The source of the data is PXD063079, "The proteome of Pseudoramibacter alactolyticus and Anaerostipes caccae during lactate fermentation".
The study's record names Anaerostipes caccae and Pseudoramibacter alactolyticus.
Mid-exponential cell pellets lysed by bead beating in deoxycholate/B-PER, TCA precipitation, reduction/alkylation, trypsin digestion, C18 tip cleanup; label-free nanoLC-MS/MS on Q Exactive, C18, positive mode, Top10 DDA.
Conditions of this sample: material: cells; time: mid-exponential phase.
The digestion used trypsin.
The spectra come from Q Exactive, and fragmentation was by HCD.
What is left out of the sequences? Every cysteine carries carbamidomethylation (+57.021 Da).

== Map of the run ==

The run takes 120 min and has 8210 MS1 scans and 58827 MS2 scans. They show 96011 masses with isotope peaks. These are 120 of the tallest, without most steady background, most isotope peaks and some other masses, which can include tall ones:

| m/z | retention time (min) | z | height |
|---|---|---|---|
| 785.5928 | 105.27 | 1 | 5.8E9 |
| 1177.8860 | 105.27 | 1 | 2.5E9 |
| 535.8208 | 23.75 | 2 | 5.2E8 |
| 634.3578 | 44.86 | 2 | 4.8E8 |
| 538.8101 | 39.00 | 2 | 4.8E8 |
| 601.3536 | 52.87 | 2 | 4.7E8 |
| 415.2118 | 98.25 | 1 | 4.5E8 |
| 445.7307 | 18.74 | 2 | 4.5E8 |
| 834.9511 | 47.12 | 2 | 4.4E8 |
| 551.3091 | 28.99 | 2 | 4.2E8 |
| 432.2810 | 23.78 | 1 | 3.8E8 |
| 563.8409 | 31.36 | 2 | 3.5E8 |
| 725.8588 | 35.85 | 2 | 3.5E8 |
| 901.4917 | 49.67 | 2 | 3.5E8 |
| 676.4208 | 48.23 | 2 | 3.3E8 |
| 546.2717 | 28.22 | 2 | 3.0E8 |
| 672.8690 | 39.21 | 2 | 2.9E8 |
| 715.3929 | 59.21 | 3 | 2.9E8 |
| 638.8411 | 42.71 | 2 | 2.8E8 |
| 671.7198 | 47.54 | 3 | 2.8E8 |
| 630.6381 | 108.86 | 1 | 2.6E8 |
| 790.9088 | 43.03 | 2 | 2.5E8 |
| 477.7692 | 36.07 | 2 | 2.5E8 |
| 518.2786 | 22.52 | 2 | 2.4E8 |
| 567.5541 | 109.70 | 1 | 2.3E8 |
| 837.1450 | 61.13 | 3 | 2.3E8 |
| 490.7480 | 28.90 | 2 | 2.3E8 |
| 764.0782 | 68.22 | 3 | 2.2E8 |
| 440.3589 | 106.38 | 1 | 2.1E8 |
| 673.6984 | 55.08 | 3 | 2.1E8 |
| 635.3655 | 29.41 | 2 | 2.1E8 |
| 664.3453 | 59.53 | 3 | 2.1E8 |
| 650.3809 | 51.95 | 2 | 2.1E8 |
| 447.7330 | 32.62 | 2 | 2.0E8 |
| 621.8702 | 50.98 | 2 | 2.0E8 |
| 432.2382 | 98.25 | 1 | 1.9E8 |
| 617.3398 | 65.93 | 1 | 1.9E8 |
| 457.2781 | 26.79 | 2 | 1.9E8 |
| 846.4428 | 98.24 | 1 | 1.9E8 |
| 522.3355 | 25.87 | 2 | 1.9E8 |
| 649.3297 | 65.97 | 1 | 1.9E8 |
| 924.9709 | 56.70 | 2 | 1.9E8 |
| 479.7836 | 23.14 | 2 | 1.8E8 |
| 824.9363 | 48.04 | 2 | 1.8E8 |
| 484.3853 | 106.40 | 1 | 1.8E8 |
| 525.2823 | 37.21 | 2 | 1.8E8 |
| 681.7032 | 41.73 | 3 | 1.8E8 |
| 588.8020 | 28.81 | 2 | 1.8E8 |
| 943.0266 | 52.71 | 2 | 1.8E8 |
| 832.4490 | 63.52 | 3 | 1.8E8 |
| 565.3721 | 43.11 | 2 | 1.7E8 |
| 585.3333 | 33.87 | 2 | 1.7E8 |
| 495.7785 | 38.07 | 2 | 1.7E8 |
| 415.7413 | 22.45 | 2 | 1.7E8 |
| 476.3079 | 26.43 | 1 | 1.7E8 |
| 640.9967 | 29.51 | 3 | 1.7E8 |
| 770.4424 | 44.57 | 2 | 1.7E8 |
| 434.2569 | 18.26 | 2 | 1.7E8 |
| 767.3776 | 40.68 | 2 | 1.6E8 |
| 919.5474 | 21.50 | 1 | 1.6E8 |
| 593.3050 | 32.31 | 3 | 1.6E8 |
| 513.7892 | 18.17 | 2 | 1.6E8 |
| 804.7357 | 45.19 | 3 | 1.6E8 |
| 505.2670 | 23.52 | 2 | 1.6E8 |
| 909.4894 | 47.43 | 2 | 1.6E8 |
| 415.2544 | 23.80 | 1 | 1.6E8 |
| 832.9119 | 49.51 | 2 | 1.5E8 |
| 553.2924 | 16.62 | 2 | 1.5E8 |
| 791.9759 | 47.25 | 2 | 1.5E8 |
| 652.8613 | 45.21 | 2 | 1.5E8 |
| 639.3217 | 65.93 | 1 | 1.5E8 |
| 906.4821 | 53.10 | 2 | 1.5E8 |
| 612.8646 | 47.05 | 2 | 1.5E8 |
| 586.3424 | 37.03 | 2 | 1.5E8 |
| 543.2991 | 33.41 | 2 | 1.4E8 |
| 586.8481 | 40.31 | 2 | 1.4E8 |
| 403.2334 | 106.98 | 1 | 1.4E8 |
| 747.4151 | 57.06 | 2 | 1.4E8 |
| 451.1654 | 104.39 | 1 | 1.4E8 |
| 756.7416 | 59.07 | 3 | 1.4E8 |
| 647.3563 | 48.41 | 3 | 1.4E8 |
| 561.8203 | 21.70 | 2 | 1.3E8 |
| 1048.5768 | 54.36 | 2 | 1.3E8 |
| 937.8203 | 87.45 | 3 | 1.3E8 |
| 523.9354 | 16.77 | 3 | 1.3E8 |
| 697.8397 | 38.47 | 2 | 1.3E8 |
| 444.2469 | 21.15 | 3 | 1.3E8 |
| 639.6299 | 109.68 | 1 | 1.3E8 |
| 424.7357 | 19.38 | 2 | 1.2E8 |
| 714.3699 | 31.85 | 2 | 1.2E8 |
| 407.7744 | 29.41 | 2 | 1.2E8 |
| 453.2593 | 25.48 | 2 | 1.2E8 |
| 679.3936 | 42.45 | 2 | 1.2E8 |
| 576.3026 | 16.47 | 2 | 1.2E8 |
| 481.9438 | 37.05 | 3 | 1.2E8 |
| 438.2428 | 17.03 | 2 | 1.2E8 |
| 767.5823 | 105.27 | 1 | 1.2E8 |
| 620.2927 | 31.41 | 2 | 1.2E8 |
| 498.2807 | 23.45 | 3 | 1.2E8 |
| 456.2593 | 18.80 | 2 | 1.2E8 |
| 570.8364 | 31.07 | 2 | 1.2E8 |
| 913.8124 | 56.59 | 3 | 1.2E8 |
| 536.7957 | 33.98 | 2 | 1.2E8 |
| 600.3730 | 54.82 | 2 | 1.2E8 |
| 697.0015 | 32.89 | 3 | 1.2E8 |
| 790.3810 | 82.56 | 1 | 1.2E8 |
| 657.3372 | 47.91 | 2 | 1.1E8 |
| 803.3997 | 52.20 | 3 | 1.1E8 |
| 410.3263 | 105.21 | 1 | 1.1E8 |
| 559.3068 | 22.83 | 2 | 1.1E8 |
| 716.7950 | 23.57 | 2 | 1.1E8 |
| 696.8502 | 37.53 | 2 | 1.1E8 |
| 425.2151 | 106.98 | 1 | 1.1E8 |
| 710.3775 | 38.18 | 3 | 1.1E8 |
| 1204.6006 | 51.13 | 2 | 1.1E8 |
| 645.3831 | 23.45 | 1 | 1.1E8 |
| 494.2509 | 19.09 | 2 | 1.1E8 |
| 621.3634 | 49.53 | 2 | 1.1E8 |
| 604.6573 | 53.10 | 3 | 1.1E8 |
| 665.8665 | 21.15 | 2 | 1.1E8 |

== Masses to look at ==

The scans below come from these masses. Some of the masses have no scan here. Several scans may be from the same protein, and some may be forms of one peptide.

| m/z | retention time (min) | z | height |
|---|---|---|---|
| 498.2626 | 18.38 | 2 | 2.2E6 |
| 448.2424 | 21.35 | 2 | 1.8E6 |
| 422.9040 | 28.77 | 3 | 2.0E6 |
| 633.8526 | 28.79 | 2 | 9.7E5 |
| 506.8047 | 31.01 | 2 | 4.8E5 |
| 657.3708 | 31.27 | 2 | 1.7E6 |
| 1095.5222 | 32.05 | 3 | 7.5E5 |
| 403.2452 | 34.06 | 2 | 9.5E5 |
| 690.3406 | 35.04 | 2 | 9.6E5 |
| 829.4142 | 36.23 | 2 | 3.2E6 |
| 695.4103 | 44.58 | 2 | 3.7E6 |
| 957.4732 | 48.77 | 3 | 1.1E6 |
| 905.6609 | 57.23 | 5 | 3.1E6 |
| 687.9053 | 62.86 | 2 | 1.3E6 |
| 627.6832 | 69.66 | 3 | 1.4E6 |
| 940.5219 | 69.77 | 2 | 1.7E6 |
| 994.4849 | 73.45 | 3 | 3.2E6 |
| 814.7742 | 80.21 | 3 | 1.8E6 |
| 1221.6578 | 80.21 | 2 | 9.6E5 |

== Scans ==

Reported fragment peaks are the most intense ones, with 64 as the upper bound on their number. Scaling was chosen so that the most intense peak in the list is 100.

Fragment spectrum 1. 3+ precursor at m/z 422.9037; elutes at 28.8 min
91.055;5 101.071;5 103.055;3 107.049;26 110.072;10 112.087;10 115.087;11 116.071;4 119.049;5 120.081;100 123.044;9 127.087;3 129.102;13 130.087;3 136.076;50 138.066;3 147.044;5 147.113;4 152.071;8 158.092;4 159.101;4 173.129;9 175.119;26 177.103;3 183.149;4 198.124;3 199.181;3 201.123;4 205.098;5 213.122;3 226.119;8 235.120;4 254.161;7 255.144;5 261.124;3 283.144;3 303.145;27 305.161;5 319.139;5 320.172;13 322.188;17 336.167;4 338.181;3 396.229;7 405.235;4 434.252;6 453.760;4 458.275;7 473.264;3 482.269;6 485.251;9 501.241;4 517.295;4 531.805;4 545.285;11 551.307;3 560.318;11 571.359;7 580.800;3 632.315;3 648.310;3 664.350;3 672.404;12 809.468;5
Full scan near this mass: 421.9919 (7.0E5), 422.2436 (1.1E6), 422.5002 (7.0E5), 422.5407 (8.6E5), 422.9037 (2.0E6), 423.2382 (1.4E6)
Best candidate: FGVGPHTISVPR
Certainty: very high
Interpreted peaks: 120.081: immonium F | 175.119: y1 | 672.404: y6 | 560.318: y11++ | 110.072: immonium H | 112.087: immonium R-NH3 | 571.359: y5 | 396.229: y7-H2O++ | 254.161: y2-H2O | 458.275: y4 | 482.269: y9++ | 205.098: b2 | 255.144: y2-NH3 | 809.468: y7 | 158.092: y1-NH3 | 336.167: PHT internal | 405.235: y7++ | 531.805: y10++ | 453.760: y8++ | 177.103: a2 | 473.264: y9-H2O++ | 551.307: y11-H2O++

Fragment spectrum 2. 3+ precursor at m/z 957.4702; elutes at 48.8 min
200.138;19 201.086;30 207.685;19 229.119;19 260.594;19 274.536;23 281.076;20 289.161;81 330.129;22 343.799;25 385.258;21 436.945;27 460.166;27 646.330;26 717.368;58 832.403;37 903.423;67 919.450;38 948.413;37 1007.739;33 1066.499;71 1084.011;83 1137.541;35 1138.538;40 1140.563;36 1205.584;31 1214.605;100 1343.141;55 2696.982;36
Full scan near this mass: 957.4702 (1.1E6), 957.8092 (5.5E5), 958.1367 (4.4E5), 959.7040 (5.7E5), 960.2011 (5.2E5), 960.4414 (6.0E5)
Best candidate: IAEEFISDQEIKDTLAYADANKDNR picked at isotope +1
Certainty: high
Interpreted peaks: 1084.011: y19++ | 289.161: y2 | 1066.499: y9 | 903.423: y8 | 717.368: y6 | 1343.141: y23++ | 1138.538: y10 iso1 | 832.403: y7 | 1140.563: y20++ | 1137.541: y10 | 1205.584: y21-NH3++ | 201.086: AE internal | 646.330: y5 | 330.129: AEE internal

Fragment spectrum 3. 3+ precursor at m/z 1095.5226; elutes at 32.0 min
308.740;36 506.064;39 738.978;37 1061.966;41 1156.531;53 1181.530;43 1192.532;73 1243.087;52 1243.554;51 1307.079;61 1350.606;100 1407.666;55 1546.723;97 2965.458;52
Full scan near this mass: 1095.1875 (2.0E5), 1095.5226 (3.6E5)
Best candidate: VGVSQISGASSTSVGGYAEPEKPEDNSAQFER picked at isotope +1
Certainty: low
Interpreted peaks: 1350.606: y26++ | 1546.723: y13 | 1192.532: y10 | 1307.079: y25++ | 1061.966: y19++

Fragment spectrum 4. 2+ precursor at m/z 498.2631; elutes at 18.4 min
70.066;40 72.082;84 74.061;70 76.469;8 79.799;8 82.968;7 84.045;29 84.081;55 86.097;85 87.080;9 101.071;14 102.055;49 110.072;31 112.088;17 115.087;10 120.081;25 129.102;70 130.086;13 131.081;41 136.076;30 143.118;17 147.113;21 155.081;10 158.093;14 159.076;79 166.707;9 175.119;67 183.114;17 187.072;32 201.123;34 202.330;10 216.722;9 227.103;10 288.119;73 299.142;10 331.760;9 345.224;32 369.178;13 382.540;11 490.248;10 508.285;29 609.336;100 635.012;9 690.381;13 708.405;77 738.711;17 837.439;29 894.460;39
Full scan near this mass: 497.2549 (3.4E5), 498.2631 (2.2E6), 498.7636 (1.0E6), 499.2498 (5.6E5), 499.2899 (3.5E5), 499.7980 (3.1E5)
Best candidate: TGEVTYAVR
Certainty: very high
Interpreted peaks: 609.336: y5 | 72.082: immonium V | 159.076: b2 | 708.405: y6 | 288.119: b3 | 74.061: a1 | 175.119: y1 | 102.055: immonium E | 131.081: a2 | 894.460: y8 | 201.123: VT internal | 345.224: y3 | 187.072: GE internal | 136.076: immonium Y | 84.045: immonium E-H2O | 508.285: y4 | 837.439: y7 | 112.088: immonium R-NH3 | 183.114: VT-H2O internal | 158.093: y1-NH3 | 369.178: b4-H2O | 690.381: y6-H2O

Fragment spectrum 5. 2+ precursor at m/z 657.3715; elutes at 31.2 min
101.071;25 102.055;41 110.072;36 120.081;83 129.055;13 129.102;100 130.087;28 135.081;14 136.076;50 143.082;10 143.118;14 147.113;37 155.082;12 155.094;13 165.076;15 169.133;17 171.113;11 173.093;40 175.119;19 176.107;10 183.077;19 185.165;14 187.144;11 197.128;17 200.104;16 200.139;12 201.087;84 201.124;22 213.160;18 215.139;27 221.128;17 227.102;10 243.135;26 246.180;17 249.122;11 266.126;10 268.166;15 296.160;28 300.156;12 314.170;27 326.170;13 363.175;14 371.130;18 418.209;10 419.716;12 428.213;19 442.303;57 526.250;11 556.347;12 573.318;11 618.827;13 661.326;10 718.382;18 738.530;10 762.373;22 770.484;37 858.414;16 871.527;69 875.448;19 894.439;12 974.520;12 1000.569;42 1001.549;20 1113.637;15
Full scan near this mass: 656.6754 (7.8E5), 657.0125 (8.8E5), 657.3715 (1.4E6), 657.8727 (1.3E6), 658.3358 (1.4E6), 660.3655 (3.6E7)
Best candidate: EALETITNPVVK
Certainty: very high
Interpreted peaks: 129.102: y1-H2O | 201.087: b2 | 871.527: y8 | 442.303: y4 | 1000.569: y9 | 102.055: a1 | 173.093: a2 | 770.484: y7 | 147.113: y1 | 130.087: y1-NH3 | 296.160: b3-H2O | 314.170: b3 | 183.077: b2-H2O | 246.180: y2 | 556.347: y5 | 526.250: b5-H2O

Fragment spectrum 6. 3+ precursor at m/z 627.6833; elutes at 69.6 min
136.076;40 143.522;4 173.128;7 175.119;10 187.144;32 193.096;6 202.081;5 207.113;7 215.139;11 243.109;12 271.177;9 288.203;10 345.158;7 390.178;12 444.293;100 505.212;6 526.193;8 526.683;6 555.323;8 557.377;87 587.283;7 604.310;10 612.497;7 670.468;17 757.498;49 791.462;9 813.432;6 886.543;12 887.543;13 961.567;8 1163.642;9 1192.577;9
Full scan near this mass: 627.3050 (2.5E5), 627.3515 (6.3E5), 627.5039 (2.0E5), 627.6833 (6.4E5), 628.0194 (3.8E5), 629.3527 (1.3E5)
Best candidate: TINQFLGGYESLLGVIR picked at isotope +1
Certainty: very high
Interpreted peaks: 444.293: y4 | 557.377: y5 | 757.498: y7 | 136.076: immonium Y | 187.144: a2 | 670.468: y6 | 887.543: y8 iso1 | 886.543: y8 | 243.109: NQ internal | 390.178: NQF internal | 215.139: b2 | 604.310: b5 | 175.119: y1 | 288.203: y2 | 1163.642: y11 | 271.177: y2-NH3 | 587.283: b5-NH3 | 813.432: b8-H2O

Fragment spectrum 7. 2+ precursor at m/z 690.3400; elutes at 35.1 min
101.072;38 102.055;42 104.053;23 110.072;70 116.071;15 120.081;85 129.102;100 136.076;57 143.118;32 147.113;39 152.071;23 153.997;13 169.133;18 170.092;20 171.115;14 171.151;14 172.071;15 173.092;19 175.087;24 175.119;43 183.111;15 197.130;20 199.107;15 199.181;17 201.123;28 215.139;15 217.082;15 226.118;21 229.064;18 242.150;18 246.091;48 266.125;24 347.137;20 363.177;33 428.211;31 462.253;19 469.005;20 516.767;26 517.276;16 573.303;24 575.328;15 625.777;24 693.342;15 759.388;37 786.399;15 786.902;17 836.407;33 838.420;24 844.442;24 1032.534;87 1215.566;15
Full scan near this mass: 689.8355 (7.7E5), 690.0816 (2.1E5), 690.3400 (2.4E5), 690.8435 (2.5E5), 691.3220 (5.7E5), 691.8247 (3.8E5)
Best candidate: NMTPVCTIMVGR picked at isotope +1
Certainty: very high
Interpreted peaks: 1032.534: y9 | 246.091: b2 | 175.119: y1 | 836.407: y7 | 516.767: y9++ | 104.053: immonium M | 347.137: b3 | 462.253: y4 | 229.064: b2-NH3 | 575.328: y5

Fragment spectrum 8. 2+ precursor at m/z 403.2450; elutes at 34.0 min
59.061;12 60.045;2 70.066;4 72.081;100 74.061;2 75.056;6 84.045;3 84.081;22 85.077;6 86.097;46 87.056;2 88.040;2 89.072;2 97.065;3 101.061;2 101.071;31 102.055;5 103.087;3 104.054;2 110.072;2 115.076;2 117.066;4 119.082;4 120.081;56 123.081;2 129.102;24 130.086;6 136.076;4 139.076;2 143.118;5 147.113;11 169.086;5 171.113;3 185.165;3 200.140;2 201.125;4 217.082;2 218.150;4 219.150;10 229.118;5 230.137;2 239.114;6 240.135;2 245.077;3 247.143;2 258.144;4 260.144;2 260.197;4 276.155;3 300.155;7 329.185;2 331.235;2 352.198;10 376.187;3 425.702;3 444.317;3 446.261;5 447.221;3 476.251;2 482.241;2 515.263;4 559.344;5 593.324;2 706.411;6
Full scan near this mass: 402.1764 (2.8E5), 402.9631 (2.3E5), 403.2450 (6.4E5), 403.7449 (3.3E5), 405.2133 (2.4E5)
Best candidate: VFDLAIK
Certainty: very high
Interpreted peaks: 72.081: immonium V | 120.081: immonium F | 86.097: immonium L/I | 129.102: y1-H2O | 84.081: immonium K-NH3 | 147.113: y1 | 219.150: a2 | 300.155: DLA internal | 130.086: y1-NH3 | 706.411: y6 | 229.118: DL internal | 559.344: y5 | 201.125: DL-CO internal | 260.197: y2 | 444.317: y4 | 376.187: FDL internal | 447.221: FDLA internal | 331.235: y3 | 247.143: b2 | 88.040: immonium D

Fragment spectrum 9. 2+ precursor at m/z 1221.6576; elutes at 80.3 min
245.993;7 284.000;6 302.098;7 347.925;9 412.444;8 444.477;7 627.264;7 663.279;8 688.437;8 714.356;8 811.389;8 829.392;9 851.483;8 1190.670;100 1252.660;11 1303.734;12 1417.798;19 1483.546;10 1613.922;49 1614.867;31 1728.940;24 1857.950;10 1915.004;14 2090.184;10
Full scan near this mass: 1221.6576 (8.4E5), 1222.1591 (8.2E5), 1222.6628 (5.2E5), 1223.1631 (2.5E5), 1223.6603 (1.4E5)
Best candidate: LALETGEDPVNIPIEYVLESIK
Certainty: high
Interpreted peaks: 1190.670: y10 | 1613.922: y14 | 1728.940: y15 | 1417.798: y12 | 1915.004: y17 | 1303.734: y11 | 1252.660: b12 | 1857.950: y16 | 829.392: b8 | 851.483: y7 | 714.356: b7 | 811.389: b8-H2O | 688.437: y6 | 302.098: GED internal

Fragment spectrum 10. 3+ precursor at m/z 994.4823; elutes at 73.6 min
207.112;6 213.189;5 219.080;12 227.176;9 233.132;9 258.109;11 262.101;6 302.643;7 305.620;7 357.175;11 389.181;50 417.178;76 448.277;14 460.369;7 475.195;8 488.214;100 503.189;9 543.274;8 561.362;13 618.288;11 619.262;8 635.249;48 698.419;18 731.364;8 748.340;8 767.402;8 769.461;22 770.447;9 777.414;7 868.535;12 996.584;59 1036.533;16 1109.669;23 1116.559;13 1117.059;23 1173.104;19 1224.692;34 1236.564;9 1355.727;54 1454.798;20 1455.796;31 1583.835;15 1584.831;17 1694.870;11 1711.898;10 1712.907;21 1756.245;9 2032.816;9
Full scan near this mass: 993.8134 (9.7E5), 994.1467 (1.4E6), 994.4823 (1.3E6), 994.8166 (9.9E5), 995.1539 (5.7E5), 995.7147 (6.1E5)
Best candidate: unidentified

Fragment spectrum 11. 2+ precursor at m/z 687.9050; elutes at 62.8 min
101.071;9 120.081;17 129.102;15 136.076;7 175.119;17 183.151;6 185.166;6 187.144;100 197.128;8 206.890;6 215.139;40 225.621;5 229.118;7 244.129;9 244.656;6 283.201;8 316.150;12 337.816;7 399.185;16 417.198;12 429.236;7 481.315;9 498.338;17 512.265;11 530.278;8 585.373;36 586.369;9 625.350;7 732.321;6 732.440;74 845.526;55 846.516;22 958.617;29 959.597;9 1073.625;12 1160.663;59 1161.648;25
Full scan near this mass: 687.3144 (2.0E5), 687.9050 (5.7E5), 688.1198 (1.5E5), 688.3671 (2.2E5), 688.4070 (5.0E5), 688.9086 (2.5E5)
Best candidate: TLSDLLFSPLIR
Certainty: very high
Interpreted peaks: 187.144: a2 | 732.440: y6 | 1160.663: y10 | 845.526: y7 | 215.139: b2 | 585.373: y5 | 958.617: y8 | 175.119: y1 | 498.338: y4 | 120.081: immonium F | 399.185: b4-H2O | 316.150: LSD internal | 1073.625: y9 | 417.198: b4 | 512.265: b5-H2O | 481.315: y4-NH3 | 530.278: b5 | 197.128: b2-H2O | 625.350: b6-H2O | 429.236: LSDL internal | 229.118: DL internal

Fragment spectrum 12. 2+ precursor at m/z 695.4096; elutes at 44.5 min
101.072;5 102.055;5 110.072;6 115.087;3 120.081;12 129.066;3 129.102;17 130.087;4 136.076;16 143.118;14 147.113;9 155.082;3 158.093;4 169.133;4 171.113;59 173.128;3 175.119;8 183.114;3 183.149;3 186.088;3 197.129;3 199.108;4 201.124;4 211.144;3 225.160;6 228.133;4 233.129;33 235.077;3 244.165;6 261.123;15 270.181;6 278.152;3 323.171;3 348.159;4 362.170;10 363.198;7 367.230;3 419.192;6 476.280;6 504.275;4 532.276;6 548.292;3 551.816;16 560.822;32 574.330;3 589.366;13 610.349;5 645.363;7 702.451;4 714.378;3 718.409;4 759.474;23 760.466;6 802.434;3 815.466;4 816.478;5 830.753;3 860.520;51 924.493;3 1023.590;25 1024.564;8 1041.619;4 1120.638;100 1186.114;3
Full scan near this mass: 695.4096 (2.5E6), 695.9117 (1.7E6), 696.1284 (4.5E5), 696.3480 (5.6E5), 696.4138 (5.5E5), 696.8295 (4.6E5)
Best candidate: VAVPYTGIIISTR
Certainty: very high
Interpreted peaks: 1120.638: y10 | 171.113: b2 | 860.520: y8 | 233.129: PY-CO internal | 560.822: y10++ | 1023.590: y9 | 759.474: y7 | 551.816: y10-H2O++ | 136.076: immonium Y | 261.123: PY internal | 143.118: a2 | 589.366: y5 | 362.170: PYT internal | 175.119: y1 | 363.198: y3 | 645.363: PYTGII internal | 532.276: PYTGI internal | 476.280: y4 | 419.192: PYTG internal | 270.181: b3 | 702.451: y6 | 169.133: VP-CO internal | 158.093: y1-NH3 | 201.124: IS internal | 183.114: IS-H2O internal | 367.230: b4 | 197.129: VP internal | 173.128: IS-CO internal

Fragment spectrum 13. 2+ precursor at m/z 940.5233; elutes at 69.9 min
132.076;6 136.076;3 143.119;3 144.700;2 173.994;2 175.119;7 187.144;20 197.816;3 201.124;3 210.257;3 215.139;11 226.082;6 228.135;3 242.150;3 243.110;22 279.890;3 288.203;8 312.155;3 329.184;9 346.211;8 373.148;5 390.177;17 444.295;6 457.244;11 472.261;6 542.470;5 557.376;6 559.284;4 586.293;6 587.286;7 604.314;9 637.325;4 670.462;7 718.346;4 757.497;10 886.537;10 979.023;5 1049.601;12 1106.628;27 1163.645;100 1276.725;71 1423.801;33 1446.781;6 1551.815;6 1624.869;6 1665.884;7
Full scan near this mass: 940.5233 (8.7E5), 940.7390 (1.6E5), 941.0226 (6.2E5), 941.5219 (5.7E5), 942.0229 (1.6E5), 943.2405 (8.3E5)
Best candidate: TINQFLGGYESLLGVIR
Certainty: very high
Interpreted peaks: 1163.645: y11 | 1276.725: y12 | 1423.801: y13 | 1106.628: y10 | 243.110: NQ internal | 187.144: a2 | 390.177: NQF internal | 1049.601: y9 | 457.244: b4 | 215.139: b2 | 886.537: y8 | 757.497: y7 | 604.314: b5 | 329.184: b3 | 288.203: y2 | 670.462: y6 | 587.286: b5-NH3 | 1665.884: y15 | 175.119: y1 | 557.376: y5 | 586.293: b5-H2O | 444.295: y4 | 312.155: b3-NH3 | 228.135: IN internal | 201.124: SL internal | 136.076: immonium Y

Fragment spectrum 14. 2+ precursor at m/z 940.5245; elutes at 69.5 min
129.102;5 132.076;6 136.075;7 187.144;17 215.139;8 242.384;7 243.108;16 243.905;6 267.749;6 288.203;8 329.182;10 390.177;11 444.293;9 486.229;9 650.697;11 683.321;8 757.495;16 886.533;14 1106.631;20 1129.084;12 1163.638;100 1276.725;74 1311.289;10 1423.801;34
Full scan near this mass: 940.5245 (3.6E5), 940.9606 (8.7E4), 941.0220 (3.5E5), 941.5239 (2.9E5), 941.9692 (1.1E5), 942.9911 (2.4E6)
The same precursor as scan 13 and at about the same time. Recurring here: scan 13's y2, y4, y7, y8, y10, y11, y12 and y13.
Best candidate: TINQFLGGYESLLGVIR
Certainty: very high
Interpreted peaks: 1163.638: y11 | 1276.725: y12 | 1423.801: y13 | 1106.631: y10 | 187.144: a2 | 243.108: NQ internal | 757.495: y7 | 886.533: y8 | 390.177: NQF internal | 329.182: b3 | 444.293: y4 | 215.139: b2 | 288.203: y2 | 136.075: immonium Y

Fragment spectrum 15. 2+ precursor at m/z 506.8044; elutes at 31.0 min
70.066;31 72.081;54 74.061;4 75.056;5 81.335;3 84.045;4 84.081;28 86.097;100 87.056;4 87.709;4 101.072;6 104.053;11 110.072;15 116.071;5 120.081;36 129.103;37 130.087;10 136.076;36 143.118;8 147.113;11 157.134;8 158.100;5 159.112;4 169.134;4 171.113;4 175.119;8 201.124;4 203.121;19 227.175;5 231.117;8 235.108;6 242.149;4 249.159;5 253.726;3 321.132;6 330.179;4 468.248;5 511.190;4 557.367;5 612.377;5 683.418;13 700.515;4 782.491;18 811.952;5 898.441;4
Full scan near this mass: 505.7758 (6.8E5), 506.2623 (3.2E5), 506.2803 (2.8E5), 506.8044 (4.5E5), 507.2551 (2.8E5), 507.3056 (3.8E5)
Best candidate: MVVAAIVGPR
Certainty: very low
Interpreted peaks: 86.097: immonium L/I | 72.081: immonium V | 70.066: immonium P | 203.121: a2 | 782.491: y8 | 683.418: y7 | 104.053: immonium M | 143.118: VA-CO internal | 175.119: y1 | 231.117: b2 | 612.377: y6 | 242.149: VAA internal | 330.179: b3 | 171.113: VA internal

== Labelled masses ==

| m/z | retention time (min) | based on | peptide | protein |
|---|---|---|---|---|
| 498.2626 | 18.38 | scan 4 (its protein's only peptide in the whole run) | TGEVTYAVR | DAK2 domain fusion protein YloV (E6MJ99) (rests on one peptide) |
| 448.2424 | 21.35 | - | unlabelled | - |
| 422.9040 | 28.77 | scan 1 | FGVGPHTISVPR | hydG |
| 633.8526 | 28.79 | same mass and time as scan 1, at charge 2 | FGVGPHTISVPR | hydG |
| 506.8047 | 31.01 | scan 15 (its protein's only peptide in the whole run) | MVVAAIVGPR (only a guess) | Biotin transporter (E6MIW0), if the peptide is right (rests on one peptide) |
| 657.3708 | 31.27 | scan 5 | EALETITNPVVK | hydG |
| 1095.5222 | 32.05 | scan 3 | VGVSQISGASSTSVGGYAEPEKPEDNSAQFER picked at isotope +1 (uncertain) | hydG, if the peptide is right |
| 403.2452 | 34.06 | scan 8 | VFDLAIK | hydG |
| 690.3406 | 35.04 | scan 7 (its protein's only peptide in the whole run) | NMTPVCTIMVGR picked at isotope +1 | Transaldolase (B0MA59) (rests on one peptide) |
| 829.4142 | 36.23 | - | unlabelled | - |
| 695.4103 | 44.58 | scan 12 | VAVPYTGIIISTR | hydG |
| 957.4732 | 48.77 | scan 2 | IAEEFISDQEIKDTLAYADANKDNR picked at isotope +1 | hydG |
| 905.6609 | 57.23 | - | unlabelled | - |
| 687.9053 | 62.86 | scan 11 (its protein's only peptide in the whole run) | TLSDLLFSPLIR | ABC transporter, substrate-binding protein, family 5 (B0MHD5) (rests on one peptide) |
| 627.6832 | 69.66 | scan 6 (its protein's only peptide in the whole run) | TINQFLGGYESLLGVIR picked at isotope +1 | Transaldolase (B0MA59) (rests on one peptide) |
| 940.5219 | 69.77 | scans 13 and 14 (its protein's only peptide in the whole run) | TINQFLGGYESLLGVIR | Transaldolase (B0MA59) (rests on one peptide) |
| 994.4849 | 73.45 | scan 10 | unlabelled | - |
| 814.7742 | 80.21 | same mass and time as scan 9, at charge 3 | LALETGEDPVNIPIEYVLESIK | hydG |
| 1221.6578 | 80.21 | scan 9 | LALETGEDPVNIPIEYVLESIK | hydG |

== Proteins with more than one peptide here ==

- Scans 1, 2, 5, 8, 9 and 12: 6 peptides of Iron-only hydrogenase maturation rSAM protein HydG (hydG, B0MAS3, Anaerostipes caccae). These scans cover residues 8-32, 68-74, 137-158, 267-278, 308-320 and 442-453 of its 472 residues. Scan 3 may belong here too.
- Scans 6, 7, 13 and 14: 2 peptides of Transaldolase (ANACAC_00433, B0MA59, Anaerostipes caccae). These scans cover residues 201-212 and 340-356 of its 366 residues.